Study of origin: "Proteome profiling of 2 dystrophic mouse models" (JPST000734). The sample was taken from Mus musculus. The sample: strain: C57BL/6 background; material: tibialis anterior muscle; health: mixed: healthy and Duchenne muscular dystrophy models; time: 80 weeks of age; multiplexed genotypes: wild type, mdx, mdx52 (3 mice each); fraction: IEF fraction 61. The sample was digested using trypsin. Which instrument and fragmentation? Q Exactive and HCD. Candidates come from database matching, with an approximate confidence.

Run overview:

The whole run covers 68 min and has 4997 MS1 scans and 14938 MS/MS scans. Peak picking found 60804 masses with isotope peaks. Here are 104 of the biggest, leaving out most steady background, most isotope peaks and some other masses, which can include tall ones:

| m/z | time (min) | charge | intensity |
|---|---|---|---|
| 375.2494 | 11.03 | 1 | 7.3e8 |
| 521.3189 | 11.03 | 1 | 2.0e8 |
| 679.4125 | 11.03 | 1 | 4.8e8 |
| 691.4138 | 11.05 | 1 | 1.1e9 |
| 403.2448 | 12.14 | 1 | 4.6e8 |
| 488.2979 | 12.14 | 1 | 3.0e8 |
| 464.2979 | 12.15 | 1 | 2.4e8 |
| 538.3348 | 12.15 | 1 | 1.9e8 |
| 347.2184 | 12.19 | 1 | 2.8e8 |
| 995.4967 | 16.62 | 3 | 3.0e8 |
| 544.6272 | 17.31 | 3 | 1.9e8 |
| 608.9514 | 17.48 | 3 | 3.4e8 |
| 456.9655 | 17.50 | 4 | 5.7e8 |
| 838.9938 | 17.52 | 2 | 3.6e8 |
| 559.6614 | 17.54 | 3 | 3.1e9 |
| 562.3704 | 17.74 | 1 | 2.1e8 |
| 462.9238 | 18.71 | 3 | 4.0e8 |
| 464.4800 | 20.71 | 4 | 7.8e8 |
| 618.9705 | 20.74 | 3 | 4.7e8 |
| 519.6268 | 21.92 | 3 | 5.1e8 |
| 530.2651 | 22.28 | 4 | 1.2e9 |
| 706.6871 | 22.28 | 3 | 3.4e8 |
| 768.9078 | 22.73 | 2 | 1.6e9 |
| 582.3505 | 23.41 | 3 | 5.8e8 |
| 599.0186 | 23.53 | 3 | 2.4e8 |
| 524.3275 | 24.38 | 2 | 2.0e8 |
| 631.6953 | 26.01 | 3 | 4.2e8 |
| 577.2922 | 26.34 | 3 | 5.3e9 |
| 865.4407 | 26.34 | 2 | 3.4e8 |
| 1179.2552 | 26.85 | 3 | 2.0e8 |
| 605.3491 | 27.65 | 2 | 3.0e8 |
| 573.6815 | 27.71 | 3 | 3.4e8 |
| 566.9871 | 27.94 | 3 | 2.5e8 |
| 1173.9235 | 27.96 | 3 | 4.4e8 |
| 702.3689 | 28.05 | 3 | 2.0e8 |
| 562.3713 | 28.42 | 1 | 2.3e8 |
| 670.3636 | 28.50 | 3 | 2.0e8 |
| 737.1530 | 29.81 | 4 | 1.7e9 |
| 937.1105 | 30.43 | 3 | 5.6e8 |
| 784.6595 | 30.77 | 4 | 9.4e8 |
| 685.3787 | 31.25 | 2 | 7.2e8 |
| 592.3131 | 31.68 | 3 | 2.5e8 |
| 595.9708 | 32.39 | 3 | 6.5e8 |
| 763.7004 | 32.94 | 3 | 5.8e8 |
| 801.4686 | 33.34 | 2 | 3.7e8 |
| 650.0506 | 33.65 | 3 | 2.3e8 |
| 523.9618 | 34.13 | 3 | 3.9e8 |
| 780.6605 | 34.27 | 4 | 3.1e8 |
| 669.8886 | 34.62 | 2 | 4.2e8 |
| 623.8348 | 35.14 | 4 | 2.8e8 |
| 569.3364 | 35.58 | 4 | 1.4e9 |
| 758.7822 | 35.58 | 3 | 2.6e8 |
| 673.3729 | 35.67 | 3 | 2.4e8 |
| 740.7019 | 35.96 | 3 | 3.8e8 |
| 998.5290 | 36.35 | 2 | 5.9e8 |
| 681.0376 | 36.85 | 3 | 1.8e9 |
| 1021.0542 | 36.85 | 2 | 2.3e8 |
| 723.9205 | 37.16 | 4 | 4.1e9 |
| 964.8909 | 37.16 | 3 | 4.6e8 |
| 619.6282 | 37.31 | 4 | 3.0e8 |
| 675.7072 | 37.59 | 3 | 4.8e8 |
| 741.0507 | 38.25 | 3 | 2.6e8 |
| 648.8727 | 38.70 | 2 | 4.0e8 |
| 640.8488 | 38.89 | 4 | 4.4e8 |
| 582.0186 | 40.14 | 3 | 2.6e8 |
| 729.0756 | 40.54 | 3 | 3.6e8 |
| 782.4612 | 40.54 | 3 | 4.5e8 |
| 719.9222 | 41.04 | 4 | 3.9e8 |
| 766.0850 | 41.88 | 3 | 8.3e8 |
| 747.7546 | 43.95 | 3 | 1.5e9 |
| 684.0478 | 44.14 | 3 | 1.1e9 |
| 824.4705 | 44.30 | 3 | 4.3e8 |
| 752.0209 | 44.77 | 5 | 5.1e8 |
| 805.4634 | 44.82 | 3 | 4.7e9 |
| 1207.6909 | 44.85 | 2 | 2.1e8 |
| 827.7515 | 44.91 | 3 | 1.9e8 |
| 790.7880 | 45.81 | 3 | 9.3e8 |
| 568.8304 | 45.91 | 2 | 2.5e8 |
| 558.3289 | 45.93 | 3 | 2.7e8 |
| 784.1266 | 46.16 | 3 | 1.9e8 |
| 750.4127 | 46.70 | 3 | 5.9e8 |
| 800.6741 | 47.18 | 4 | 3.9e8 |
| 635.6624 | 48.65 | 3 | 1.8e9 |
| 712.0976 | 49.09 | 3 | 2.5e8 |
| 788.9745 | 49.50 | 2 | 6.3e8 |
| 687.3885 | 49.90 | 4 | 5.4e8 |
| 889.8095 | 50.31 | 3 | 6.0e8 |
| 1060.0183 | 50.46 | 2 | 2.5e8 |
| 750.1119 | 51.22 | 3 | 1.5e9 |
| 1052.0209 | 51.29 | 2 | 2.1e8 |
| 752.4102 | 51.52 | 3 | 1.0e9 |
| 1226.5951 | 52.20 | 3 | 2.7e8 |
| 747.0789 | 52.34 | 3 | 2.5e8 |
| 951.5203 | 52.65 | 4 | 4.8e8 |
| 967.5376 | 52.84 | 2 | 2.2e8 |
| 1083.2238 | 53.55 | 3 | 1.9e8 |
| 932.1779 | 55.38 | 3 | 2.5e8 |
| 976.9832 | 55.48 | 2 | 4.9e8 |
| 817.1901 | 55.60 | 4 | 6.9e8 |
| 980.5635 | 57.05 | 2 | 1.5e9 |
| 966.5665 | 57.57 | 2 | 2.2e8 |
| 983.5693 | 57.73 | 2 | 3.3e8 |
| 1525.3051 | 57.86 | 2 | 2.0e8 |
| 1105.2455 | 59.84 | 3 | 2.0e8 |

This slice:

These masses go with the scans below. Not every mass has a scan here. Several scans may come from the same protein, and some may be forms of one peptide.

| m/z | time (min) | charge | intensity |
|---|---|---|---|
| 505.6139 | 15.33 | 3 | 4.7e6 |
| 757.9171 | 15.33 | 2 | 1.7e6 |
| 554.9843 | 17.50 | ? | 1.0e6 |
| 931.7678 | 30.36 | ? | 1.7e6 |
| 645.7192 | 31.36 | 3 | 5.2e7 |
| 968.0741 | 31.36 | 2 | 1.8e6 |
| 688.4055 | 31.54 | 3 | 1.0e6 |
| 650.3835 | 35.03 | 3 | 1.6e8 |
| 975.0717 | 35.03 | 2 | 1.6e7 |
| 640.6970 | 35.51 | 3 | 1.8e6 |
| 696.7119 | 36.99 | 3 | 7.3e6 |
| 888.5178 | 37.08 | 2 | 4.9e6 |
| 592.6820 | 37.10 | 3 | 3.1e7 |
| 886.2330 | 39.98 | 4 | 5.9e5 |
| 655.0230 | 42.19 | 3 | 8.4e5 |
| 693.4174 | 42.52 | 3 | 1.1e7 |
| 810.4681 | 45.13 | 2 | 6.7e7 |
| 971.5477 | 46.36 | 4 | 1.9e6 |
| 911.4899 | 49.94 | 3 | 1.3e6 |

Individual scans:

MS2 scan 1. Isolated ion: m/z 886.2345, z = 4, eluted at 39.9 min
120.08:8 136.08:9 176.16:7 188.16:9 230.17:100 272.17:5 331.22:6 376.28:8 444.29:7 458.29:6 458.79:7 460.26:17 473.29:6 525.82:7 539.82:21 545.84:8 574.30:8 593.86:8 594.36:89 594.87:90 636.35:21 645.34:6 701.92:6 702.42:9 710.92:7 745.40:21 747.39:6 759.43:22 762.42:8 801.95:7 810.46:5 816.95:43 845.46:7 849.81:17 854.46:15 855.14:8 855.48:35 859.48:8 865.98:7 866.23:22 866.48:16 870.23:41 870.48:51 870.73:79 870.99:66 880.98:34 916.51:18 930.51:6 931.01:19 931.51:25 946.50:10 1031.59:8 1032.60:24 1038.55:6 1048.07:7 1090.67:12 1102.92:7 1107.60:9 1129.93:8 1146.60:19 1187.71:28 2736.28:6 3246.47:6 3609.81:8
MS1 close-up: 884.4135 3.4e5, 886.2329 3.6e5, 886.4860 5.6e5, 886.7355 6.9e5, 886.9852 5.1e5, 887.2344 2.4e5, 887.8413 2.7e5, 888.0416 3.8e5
Peak labels: 376.28 is y1 | 473.29 is y2 | 636.35 is y3 | 1090.67 is y5 | 545.84 is y5^2 | 1187.71 is y6 | 594.36 is y6^2 | 331.22 is b1 | 460.26 is b2 | 574.30 is b4 | 645.34 is b5 | 845.46 is b7 | 946.50 is b8 | 701.92 is b10^2 | 759.43 is b11^2 | 816.95 is b12^2 | 880.98 is b13^2 | 930.51 is b14^2 | 1038.55 is b16-H2O^2 | 870.23 is p-CH4SO^4 | 120.08 is Imm-F | 136.08 is Imm-Y | 230.17 is whole tag | 594.87 is y6^2 M+1 | 702.42 is b10^2 M+1 | 870.48 is p-CH4SO^4 M+1 | 870.73 is p-CH4SO^4 M+2 | 870.99 is p-CH4SO^4 M+3
Top hit: [TMT6plex]-TEGGATVTVK[TMT6plex]DDQVFSM[Oxidation]NPPK[TMT6plex]YD[Dehydrated]K[TMT6plex]
Confidence: 0.90
Source protein: Myosin-4 (Myh4, Q5SX39)

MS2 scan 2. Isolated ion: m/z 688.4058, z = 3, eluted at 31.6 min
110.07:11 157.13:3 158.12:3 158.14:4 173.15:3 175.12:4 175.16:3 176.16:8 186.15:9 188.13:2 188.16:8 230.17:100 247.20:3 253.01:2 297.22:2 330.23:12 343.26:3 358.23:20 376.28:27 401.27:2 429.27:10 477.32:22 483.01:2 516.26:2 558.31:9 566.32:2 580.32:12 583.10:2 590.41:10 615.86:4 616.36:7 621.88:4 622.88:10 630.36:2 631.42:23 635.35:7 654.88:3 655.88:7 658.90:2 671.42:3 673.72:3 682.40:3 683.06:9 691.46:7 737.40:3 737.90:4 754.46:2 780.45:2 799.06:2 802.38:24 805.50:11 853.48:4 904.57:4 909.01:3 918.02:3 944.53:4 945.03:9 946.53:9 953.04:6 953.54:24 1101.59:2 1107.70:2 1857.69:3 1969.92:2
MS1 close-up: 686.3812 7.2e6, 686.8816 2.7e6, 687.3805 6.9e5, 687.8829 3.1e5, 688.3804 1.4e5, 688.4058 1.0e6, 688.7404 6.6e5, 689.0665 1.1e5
Peak labels: 376.28 is y1 | 477.32 is y2 | 590.41 is y3 | 691.46 is y4 | 805.50 is y5 | 904.57 is y6 | 631.42 is y7^2 | 853.48 is y11^2 | 358.23 is b1 | 429.27 is b2 | 558.31 is b3 | 802.38 is b5 | 580.32 is b6^2 | 737.40 is b9^2 | 330.23 is a1 | 401.27 is a2 | 682.40 is p-H2O^3 | 230.17 is whole tag | 737.90 is b9^2 M+1
Top hit: [TMT6plex]-QAEEDK[TMT6plex]VNTLTK[TMT6plex]
Confidence: 0.99
Source protein: Myosin-4 (Myh4, Q5SX39) (or a close relative)

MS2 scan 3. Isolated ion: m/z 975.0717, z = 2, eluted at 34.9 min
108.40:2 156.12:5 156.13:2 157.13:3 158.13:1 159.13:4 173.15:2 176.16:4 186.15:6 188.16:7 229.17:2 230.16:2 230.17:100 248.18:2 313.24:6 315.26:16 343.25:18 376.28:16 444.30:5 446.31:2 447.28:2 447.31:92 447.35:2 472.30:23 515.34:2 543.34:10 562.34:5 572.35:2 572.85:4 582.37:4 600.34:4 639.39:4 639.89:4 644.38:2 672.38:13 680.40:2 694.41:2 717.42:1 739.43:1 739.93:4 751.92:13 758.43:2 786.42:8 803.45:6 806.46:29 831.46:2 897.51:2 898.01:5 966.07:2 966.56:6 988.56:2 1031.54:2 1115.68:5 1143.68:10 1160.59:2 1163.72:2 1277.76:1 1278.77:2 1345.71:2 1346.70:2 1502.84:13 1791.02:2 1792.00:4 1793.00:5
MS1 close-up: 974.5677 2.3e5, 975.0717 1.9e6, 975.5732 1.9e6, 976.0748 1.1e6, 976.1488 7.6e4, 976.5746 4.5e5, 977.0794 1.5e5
Peak labels: 376.28 is y1 | 447.31 is y2 | 562.34 is y3 | 806.46 is y5 | 1163.72 is y6 | 582.37 is y6^2 | 1277.76 is y7 | 639.39 is y7^2 | 739.43 is y9^2 | 343.25 is b1 | 472.30 is b2 | 543.34 is b3 | 672.38 is b4 | 786.42 is b5 | 1143.68 is b6 | 572.35 is b6^2 | 694.41 is b8^2 | 1502.84 is b9 | 751.92 is b9^2 | 315.26 is a1 | 444.30 is a2 | 515.34 is a3 | 644.38 is a4 | 758.43 is a5 | 1115.68 is a6 | 966.07 is p-H2O^2 | 966.56 is p-NH3^2 | 717.42 is internal K[TMT6plex]PFD | 230.17 is whole tag | 639.89 is y7^2 M+1 | 1278.77 is y7 M+1
Top hit: [TMT6plex]-IEAQ[Deamidated]NK[TMT6plex]PFDAK[TMT6plex]
Confidence: 0.99
Source protein: Myosin-4 (Myh4, Q5SX39) (or a close relative)

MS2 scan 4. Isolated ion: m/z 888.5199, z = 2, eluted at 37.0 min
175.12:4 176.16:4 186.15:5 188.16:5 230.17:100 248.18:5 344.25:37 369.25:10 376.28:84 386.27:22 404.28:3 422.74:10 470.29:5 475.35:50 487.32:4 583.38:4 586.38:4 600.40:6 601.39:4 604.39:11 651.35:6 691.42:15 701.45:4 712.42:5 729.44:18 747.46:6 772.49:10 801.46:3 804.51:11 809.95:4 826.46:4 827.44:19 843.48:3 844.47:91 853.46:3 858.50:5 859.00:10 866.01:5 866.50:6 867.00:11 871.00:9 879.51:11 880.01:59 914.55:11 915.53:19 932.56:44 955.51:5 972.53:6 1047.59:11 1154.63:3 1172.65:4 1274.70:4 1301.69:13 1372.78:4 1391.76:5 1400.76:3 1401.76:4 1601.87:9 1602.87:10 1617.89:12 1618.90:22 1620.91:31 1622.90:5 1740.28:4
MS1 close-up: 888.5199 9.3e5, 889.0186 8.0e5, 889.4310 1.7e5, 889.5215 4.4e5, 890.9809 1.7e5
Peak labels: 376.28 is y1 | 475.35 is y2 | 604.39 is y3 | 691.42 is y4 | 804.51 is y5 | 932.56 is y6 | 1047.59 is y7 | 386.27 is b1 | 487.32 is b2 | 600.40 is b3 | 729.44 is b4 | 844.47 is b5 | 422.74 is b5^2 | 972.53 is b6 | 1172.65 is b8 | 1301.69 is b9 | 651.35 is b9^2 | 1400.76 is b10 | 586.38 is y3-H2O | 914.55 is y6-H2O | 915.53 is y6-NH3 | 470.29 is b2-NH3 | 583.38 is b3-NH3 | 712.42 is b4-NH3 | 826.46 is b5-H2O | 827.44 is b5-NH3 | 955.51 is b6-NH3 | 1154.63 is b8-H2O | 701.45 is a4 | 879.51 is p-H2O^2 | 880.01 is p-NH3^2 | 230.17 is whole tag | 1401.76 is b10 M+1
Top hit: [TMT6plex]-RTLEDQLSEVK[TMT6plex]
Confidence: 0.99
Source protein: Myosin-4 (Myh4, Q5SX39)

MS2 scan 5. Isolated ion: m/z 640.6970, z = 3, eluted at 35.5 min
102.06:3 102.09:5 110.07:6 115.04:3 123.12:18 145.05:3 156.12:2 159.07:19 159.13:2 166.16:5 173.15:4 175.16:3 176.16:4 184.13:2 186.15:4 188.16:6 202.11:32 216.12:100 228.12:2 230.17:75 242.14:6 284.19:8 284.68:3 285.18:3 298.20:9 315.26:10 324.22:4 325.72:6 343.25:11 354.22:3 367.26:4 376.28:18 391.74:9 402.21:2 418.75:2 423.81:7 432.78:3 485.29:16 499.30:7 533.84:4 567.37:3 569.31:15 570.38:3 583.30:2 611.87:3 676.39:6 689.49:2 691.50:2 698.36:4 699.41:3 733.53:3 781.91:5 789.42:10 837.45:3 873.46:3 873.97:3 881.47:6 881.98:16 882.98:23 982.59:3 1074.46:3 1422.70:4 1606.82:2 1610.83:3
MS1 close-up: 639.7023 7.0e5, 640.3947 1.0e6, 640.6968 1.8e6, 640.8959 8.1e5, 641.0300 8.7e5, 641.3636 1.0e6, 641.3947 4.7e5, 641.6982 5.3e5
Peak labels: 376.28 is y1 | 733.53 is y2 | 423.81 is y3^2 | 611.87 is y6^2 | 676.39 is y7^2 | 789.42 is y9^2 | 343.25 is b1 | 569.31 is b3 | 698.36 is b4 | 1074.46 is b7 | 315.26 is a1 | 102.06 is Imm-E | 230.17 is whole tag
Top hit: [TMT6plex]-LED[Dehydrated]EC[Carbamidomethyl]SELK[TMT6plex]K[TMT6plex]
Confidence: 0.85
Other possibilities: [TMT6plex]-LE[Dehydrated]DEC[Carbamidomethyl]SELK[TMT6plex]K[TMT6plex] (0.05)
Source protein: Myosin-4 (Myh4, Q5SX39) (or a close relative)

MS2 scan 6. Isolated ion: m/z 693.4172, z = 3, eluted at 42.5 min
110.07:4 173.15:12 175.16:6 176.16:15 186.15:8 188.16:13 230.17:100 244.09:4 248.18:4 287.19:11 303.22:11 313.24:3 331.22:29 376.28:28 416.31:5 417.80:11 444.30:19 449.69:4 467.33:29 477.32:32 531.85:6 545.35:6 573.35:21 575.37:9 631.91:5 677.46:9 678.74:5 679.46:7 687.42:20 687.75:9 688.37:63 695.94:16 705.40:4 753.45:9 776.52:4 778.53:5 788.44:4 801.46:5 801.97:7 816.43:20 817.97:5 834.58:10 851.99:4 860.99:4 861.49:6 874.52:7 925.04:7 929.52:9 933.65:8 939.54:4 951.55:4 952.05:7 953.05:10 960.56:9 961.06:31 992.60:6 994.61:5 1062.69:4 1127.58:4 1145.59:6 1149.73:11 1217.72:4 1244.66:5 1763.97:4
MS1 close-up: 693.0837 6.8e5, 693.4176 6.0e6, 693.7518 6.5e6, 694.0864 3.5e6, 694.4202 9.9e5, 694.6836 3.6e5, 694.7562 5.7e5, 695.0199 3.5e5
Peak labels: 376.28 is y1 | 477.32 is y2 | 834.58 is y3 | 417.80 is y3^2 | 933.65 is y4 | 467.33 is y4^2 | 1062.69 is y5 | 531.85 is y5^2 | 1149.73 is y6 | 575.37 is y6^2 | 631.91 is y7^2 | 695.94 is y8^2 | 753.45 is y9^2 | 817.97 is y10^2 | 874.52 is y11^2 | 331.22 is b1 | 444.30 is b2 | 573.35 is b3 | 688.37 is b4 | 816.43 is b5 | 929.52 is b6 | 1145.59 is b8 | 1244.66 is b9 | 801.46 is b10^2 | 851.99 is b11^2 | 1127.58 is b8-H2O | 303.22 is a1 | 416.31 is a2 | 545.35 is a3 | 788.44 is a5 | 687.75 is p-NH3^3 | 244.09 is internal DQ | 687.42 is internal EVK[TMT6plex]T | 230.17 is whole tag | 801.97 is b10^2 M+1
Top hit: [TMT6plex]-TLEDQLSEVK[TMT6plex]TK[TMT6plex]
Confidence: 0.99
Source protein: Myosin-4 (Myh4, Q5SX39)

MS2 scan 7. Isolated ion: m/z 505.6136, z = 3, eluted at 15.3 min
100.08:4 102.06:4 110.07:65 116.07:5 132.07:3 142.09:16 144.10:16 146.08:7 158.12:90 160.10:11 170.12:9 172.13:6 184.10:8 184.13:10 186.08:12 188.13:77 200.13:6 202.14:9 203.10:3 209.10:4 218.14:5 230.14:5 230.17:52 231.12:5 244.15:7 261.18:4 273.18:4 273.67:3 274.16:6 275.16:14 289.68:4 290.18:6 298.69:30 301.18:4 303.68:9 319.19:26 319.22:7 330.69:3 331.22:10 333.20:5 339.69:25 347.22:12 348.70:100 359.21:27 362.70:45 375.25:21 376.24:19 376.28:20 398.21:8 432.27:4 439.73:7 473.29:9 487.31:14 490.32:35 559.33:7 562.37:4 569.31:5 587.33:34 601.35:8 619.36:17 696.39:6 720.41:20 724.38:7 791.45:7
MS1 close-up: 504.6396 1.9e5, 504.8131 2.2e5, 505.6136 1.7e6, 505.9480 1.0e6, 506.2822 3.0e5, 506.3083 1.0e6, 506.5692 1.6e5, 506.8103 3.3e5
Peak labels: 376.28 is y1 | 490.32 is y2 | 619.36 is y3 | 720.41 is y4 | 791.45 is y5 | 359.21 is b1 | 587.33 is b2 | 724.38 is b3 | 362.70 is b3^2 | 398.21 is b4^2 | 473.29 is y2-NH3 | 601.35 is y3-H2O | 301.18 is y3-H2O^2 | 569.31 is b2-H2O | 439.73 is b5-H2O^2 | 331.22 is a1 | 559.33 is a2 | 696.39 is a3 | 102.06 is Imm-E | 110.07 is Imm-H | 230.17 is whole tag
Top hit: [TMT6plex]-EK[Succinyl]HATENK[TMT6plex]
Confidence: 0.90
Source protein: Myosin-4 (Myh4, Q5SX39) (or a close relative)

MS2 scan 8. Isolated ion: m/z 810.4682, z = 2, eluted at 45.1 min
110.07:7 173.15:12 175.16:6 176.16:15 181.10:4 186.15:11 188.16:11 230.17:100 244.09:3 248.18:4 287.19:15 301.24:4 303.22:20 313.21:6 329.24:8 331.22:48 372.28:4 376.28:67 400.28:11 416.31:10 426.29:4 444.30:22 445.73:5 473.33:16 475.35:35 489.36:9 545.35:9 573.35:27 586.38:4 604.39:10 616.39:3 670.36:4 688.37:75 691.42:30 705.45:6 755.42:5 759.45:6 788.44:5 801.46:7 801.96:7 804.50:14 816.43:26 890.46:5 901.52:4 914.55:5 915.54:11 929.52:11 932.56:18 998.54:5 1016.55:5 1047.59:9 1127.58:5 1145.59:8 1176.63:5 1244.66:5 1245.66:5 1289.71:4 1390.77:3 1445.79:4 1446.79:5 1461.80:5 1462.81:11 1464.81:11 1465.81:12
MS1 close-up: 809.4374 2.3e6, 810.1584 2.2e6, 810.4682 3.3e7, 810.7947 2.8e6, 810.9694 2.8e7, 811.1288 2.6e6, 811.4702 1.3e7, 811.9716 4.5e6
Compared with scan 4, the neutral mass is about 156.10 Da lighter. Recurring here: that scan's y1, y2, y3, y4, y5, y6 and y7. Shifted by that mass: scan 4's b2 to 331.22 (b1 here), b3 to 444.30 (b2 here), b4 to 573.35 (b3 here), b5 to 688.37 (b4 here), b6 to 816.43 (b5 here).
Peak labels: 376.28 is y1 | 475.35 is y2 | 604.39 is y3 | 691.42 is y4 | 804.50 is y5 | 932.56 is y6 | 1047.59 is y7 | 1176.63 is y8 | 1289.71 is y9 | 331.22 is b1 | 444.30 is b2 | 573.35 is b3 | 688.37 is b4 | 816.43 is b5 | 929.52 is b6 | 1016.55 is b7 | 1145.59 is b8 | 1244.66 is b9 | 586.38 is y3-H2O | 914.55 is y6-H2O | 915.54 is y6-NH3 | 426.29 is b2-H2O | 670.36 is b4-H2O | 998.54 is b7-H2O | 1127.58 is b8-H2O | 303.22 is a1 | 416.31 is a2 | 545.35 is a3 | 788.44 is a5 | 901.52 is a6 | 801.46 is p-H2O^2 | 244.09 is internal DQ | 230.17 is whole tag | 801.96 is p-H2O^2 M+1 | 1245.66 is b9 M+1
Top hit: [TMT6plex]-TLEDQLSEVK[TMT6plex]
Confidence: 0.99
Source protein: Myosin-4 (Myh4, Q5SX39)

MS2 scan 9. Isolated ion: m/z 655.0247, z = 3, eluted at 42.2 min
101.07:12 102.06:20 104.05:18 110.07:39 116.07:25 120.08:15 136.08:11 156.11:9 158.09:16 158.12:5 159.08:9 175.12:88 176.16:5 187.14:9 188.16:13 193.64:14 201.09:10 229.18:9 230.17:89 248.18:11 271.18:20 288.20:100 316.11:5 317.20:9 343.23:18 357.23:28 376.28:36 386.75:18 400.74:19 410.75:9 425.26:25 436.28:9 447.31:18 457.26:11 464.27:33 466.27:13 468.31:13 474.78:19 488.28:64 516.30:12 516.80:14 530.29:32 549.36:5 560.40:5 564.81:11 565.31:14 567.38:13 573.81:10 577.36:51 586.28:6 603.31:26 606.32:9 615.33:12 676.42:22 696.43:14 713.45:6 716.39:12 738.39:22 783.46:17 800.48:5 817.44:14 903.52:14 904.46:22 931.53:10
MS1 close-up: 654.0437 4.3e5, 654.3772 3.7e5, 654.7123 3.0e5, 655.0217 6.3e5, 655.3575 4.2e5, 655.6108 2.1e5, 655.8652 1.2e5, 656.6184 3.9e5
Peak labels: 175.12 is y1 | 288.20 is y2 | 488.28 is y4 | 603.31 is y5 | 716.39 is y6 | 817.44 is y7 | 193.64 is b1^2 | 713.45 is b4 | 357.23 is b4^2 | 800.48 is b5 | 400.74 is b5^2 | 931.53 is b6 | 466.27 is b6^2 | 530.29 is b7^2 | 573.81 is b8^2 | 738.39 is b11^2 | 158.09 is y1-NH3 | 271.18 is y2-NH3 | 586.28 is y5-NH3 | 468.31 is b2-NH3 | 567.38 is b3-NH3 | 696.43 is b4-NH3 | 783.46 is b5-NH3 | 457.26 is b6-H2O^2 | 564.81 is b8-H2O^2 | 615.33 is b9-H2O^2 | 903.52 is a6 | 201.09 is internal AE | 316.11 is internal DAE | 101.07 is Imm-Q | 102.06 is Imm-E | 104.05 is Imm-M | 230.17 is whole tag | 565.31 is b8-H2O^2 M+1
Top hit: [TMT6plex]-RVVESMQSTLDAEIR
Confidence: 0.99
Source protein: Myosin-4 (Myh4, Q5SX39) (or a close relative)

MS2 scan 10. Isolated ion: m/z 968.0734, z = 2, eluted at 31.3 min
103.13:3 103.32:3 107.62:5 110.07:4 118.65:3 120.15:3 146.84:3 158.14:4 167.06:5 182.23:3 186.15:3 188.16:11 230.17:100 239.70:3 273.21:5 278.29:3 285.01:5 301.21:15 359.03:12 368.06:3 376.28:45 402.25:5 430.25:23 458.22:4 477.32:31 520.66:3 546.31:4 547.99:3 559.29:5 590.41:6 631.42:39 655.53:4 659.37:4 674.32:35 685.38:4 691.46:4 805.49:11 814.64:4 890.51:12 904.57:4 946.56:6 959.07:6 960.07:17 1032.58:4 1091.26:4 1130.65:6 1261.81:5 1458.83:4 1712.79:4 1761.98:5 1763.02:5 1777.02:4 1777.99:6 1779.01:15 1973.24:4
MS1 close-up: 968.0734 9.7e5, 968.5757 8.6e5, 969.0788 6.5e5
Against scan 2, the neutral mass is about 128.06 Da lighter. Shared peaks include that scan's y1, y2, y3, y4, y5, y6 and y7^2. Shifted by that mass: scan 2's b2 to 301.21 (b1 here), b3 to 430.25 (b2 here), b5 to 674.32 (b4 here).
Peak labels: 376.28 is y1 | 477.32 is y2 | 590.41 is y3 | 691.46 is y4 | 805.49 is y5 | 904.57 is y6 | 1261.81 is y7 | 631.42 is y7^2 | 301.21 is b1 | 430.25 is b2 | 559.29 is b3 | 674.32 is b4 | 1130.65 is b6 | 1458.83 is b9 | 273.21 is a1 | 402.25 is a2 | 959.07 is p-H2O^2 | 230.17 is whole tag
Top hit: [TMT6plex]-AEEDK[TMT6plex]VNTLTK[TMT6plex]
Confidence: 0.99
Source protein: Myosin-4 (Myh4, Q5SX39) (or a close relative)

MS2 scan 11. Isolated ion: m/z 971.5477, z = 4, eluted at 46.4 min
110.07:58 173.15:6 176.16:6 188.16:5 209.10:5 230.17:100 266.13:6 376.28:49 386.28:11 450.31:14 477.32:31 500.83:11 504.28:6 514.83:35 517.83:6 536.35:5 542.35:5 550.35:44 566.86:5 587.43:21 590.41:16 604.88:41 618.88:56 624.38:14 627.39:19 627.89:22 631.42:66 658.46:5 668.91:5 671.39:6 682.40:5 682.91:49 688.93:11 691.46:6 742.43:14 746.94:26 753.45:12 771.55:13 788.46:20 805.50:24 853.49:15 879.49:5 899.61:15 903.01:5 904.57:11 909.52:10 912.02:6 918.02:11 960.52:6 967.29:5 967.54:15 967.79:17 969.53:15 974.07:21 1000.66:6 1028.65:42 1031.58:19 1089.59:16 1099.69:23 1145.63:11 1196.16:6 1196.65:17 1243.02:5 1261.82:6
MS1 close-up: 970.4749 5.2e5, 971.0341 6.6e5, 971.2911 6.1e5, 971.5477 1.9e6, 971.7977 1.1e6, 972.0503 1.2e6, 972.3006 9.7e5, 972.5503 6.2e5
Compared with scan 2, the neutral mass is about 1819.97 Da heavier. Recurring here: that scan's y1, y2, y3, y4, y5, y6, y7^2 and y11^2.
Peak labels: 376.28 is y1 | 477.32 is y2 | 590.41 is y3 | 691.46 is y4 | 805.50 is y5 | 904.57 is y6 | 1261.82 is y7 | 631.42 is y7^2 | 688.93 is y8^2 | 753.45 is y9^2 | 853.49 is y11^2 | 974.07 is y13^2 | 1031.58 is y14^2 | 1145.63 is y16^2 | 1196.16 is y17^2 | 587.43 is b1 | 658.46 is b2 | 771.55 is b3 | 386.28 is b3^2 | 899.61 is b4 | 450.31 is b4^2 | 1028.65 is b5 | 514.83 is b5^2 | 1099.69 is b6 | 550.35 is b6^2 | 618.88 is b7^2 | 682.91 is b8^2 | 746.94 is b9^2 | 903.01 is b12-NH3^2 | 960.52 is b13-NH3^2 | 1000.66 is a5 | 967.29 is p-NH3^4 | 209.10 is internal AH | 266.13 is internal HQ | 110.07 is Imm-H | 230.17 is whole tag | 967.54 is p-NH3^4 M+1 | 967.79 is p-NH3^4 M+2 | 1196.65 is y17^2 M+1
Top hit: [TMT6plex]-K[TMT6plex]ALQEAHQQTLDDLQAEEDK[TMT6plex]VNTLTK[TMT6plex]
Confidence: 0.99
Source protein: Myosin-4 (Myh4, Q5SX39) (or a close relative)

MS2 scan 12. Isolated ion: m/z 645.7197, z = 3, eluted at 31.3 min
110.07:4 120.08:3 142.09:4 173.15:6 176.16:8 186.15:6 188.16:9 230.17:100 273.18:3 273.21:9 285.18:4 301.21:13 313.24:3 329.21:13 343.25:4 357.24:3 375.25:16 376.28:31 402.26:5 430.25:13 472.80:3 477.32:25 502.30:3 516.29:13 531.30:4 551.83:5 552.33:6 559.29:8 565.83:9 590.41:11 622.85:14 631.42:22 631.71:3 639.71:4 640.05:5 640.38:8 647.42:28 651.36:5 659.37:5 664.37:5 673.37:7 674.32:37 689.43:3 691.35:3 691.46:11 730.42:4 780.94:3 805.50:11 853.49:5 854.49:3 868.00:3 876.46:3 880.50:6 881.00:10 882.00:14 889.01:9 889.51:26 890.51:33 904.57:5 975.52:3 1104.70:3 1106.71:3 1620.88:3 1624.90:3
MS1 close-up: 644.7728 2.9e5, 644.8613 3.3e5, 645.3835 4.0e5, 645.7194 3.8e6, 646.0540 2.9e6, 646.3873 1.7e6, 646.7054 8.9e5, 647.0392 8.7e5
Same neutral mass as scan 10, in a different charge state and at about the same time. The peaks in common include scan 10's b4, y1, y2, y3, y4, y5, y6 and y7^2.
Peak labels: 376.28 is y1 | 477.32 is y2 | 590.41 is y3 | 691.46 is y4 | 805.50 is y5 | 904.57 is y6 | 631.42 is y7^2 | 301.21 is b1 | 430.25 is b2 | 559.29 is b3 | 674.32 is b4 | 516.29 is b5^2 | 565.83 is b6^2 | 622.85 is b7^2 | 673.37 is b8^2 | 664.37 is b8-H2O^2 | 273.21 is a1 | 402.26 is a2 | 531.30 is a3 | 639.71 is p-H2O^3 | 640.05 is p-NH3^3 | 230.17 is whole tag | 640.38 is p-NH3^3 M+1
Top hit: [TMT6plex]-AEEDK[TMT6plex]VNTLTK[TMT6plex]
Confidence: 0.99
Source protein: Myosin-4 (Myh4, Q5SX39) (or a close relative)

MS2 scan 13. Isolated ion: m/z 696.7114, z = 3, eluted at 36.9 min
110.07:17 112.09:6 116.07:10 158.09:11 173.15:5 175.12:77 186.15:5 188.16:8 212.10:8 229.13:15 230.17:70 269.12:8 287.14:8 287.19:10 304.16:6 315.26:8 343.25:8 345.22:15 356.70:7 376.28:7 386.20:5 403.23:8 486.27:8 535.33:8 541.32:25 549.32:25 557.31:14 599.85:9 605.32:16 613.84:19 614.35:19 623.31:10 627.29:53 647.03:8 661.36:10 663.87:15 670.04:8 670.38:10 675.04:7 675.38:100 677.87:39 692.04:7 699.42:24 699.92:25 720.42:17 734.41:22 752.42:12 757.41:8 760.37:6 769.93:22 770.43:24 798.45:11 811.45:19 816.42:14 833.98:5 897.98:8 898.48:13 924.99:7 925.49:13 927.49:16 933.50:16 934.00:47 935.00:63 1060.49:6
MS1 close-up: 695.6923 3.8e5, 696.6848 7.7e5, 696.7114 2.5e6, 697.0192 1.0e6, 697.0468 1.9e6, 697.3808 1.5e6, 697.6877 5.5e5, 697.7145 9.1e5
Peak labels: 175.12 is y1 | 304.16 is y2 | 403.23 is y3 | 287.19 is b1 | 627.29 is b4 | 549.32 is b6^2 | 613.84 is b7^2 | 677.87 is b8^2 | 734.41 is b9^2 | 769.93 is b10^2 | 158.09 is y1-NH3 | 287.14 is y2-NH3 | 386.20 is y3-NH3 | 486.27 is y4-CH4SO | 557.31 is y5-CH4SO | 798.45 is y7-CH4SO | 927.49 is y8-CH4SO | 675.38 is p-CH4SO^3 | 112.09 is Imm-R-NH3 | 230.17 is whole tag | 614.35 is b7^2 M+1 | 770.43 is b10^2 M+1
Top hit: [TMT6plex]-GQD[Dehydrated]DLK[TMT6plex]EQLAM[Oxidation]VER
Confidence: 0.45
Other possibilities: [TMT6plex]-GQDD[Dehydrated]LK[TMT6plex]EQLAM[Oxidation]VER (0.45)
Source protein: Myosin-4 (Myh4, Q5SX39)

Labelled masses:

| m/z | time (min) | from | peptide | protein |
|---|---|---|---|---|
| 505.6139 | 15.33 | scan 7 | [TMT6plex]-EK[Succinyl]HATENK[TMT6plex] | Myh4 (or a close relative) |
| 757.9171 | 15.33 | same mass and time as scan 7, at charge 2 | [TMT6plex]-EK[Succinyl]HATENK[TMT6plex] | Myh4 (or a close relative) |
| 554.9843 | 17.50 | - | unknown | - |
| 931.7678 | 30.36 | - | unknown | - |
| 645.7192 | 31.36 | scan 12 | [TMT6plex]-AEEDK[TMT6plex]VNTLTK[TMT6plex] | Myh4 (or a close relative) |
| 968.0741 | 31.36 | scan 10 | [TMT6plex]-AEEDK[TMT6plex]VNTLTK[TMT6plex] | Myh4 (or a close relative) |
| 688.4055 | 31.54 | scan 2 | [TMT6plex]-QAEEDK[TMT6plex]VNTLTK[TMT6plex] | Myh4 (or a close relative) |
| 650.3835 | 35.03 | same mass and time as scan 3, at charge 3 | [TMT6plex]-IEAQ[Deamidated]NK[TMT6plex]PFDAK[TMT6plex] | Myh4 (or a close relative) |
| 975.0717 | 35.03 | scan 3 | [TMT6plex]-IEAQ[Deamidated]NK[TMT6plex]PFDAK[TMT6plex] | Myh4 (or a close relative) |
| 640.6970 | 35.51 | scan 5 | [TMT6plex]-LED[Dehydrated]EC[Carbamidomethyl]SELK[TMT6plex]K[TMT6plex] (site uncertain) | Myh4 (or a close relative) |
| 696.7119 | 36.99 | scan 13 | [TMT6plex]-GQD[Dehydrated]DLK[TMT6plex]EQLAM[Oxidation]VER (site uncertain) | Myh4 |
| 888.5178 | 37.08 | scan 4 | [TMT6plex]-RTLEDQLSEVK[TMT6plex] | Myh4 |
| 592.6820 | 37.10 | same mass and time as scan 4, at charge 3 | [TMT6plex]-RTLEDQLSEVK[TMT6plex] | Myh4 |
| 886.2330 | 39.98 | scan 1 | [TMT6plex]-TEGGATVTVK[TMT6plex]DDQVFSM[Oxidation]NPPK[TMT6plex]YD[Dehydrated]K[TMT6plex] | Myh4 |
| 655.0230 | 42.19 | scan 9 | [TMT6plex]-RVVESMQSTLDAEIR | Myh4 (or a close relative) |
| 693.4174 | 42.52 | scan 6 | [TMT6plex]-TLEDQLSEVK[TMT6plex]TK[TMT6plex] | Myh4 |
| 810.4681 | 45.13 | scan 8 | [TMT6plex]-TLEDQLSEVK[TMT6plex] | Myh4 |
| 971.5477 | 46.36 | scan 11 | [TMT6plex]-K[TMT6plex]ALQEAHQQTLDDLQAEEDK[TMT6plex]VNTLTK[TMT6plex] | Myh4 (or a close relative) |
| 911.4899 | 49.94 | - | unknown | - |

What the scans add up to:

- Scans 1, 2, 3, 4, 5, 6, 7, 8, 9, 10, 11, 12 and 13: 12 peptides of Myosin-4 (Myh4, Q5SX39). These scans cover residues 25-35, 64-87, 947-956, 971-978, 1001-1026, 1254-1266, 1596-1610 and 1667-1680 of its 1939 residues. 7 of the peptides could also come from a close relative.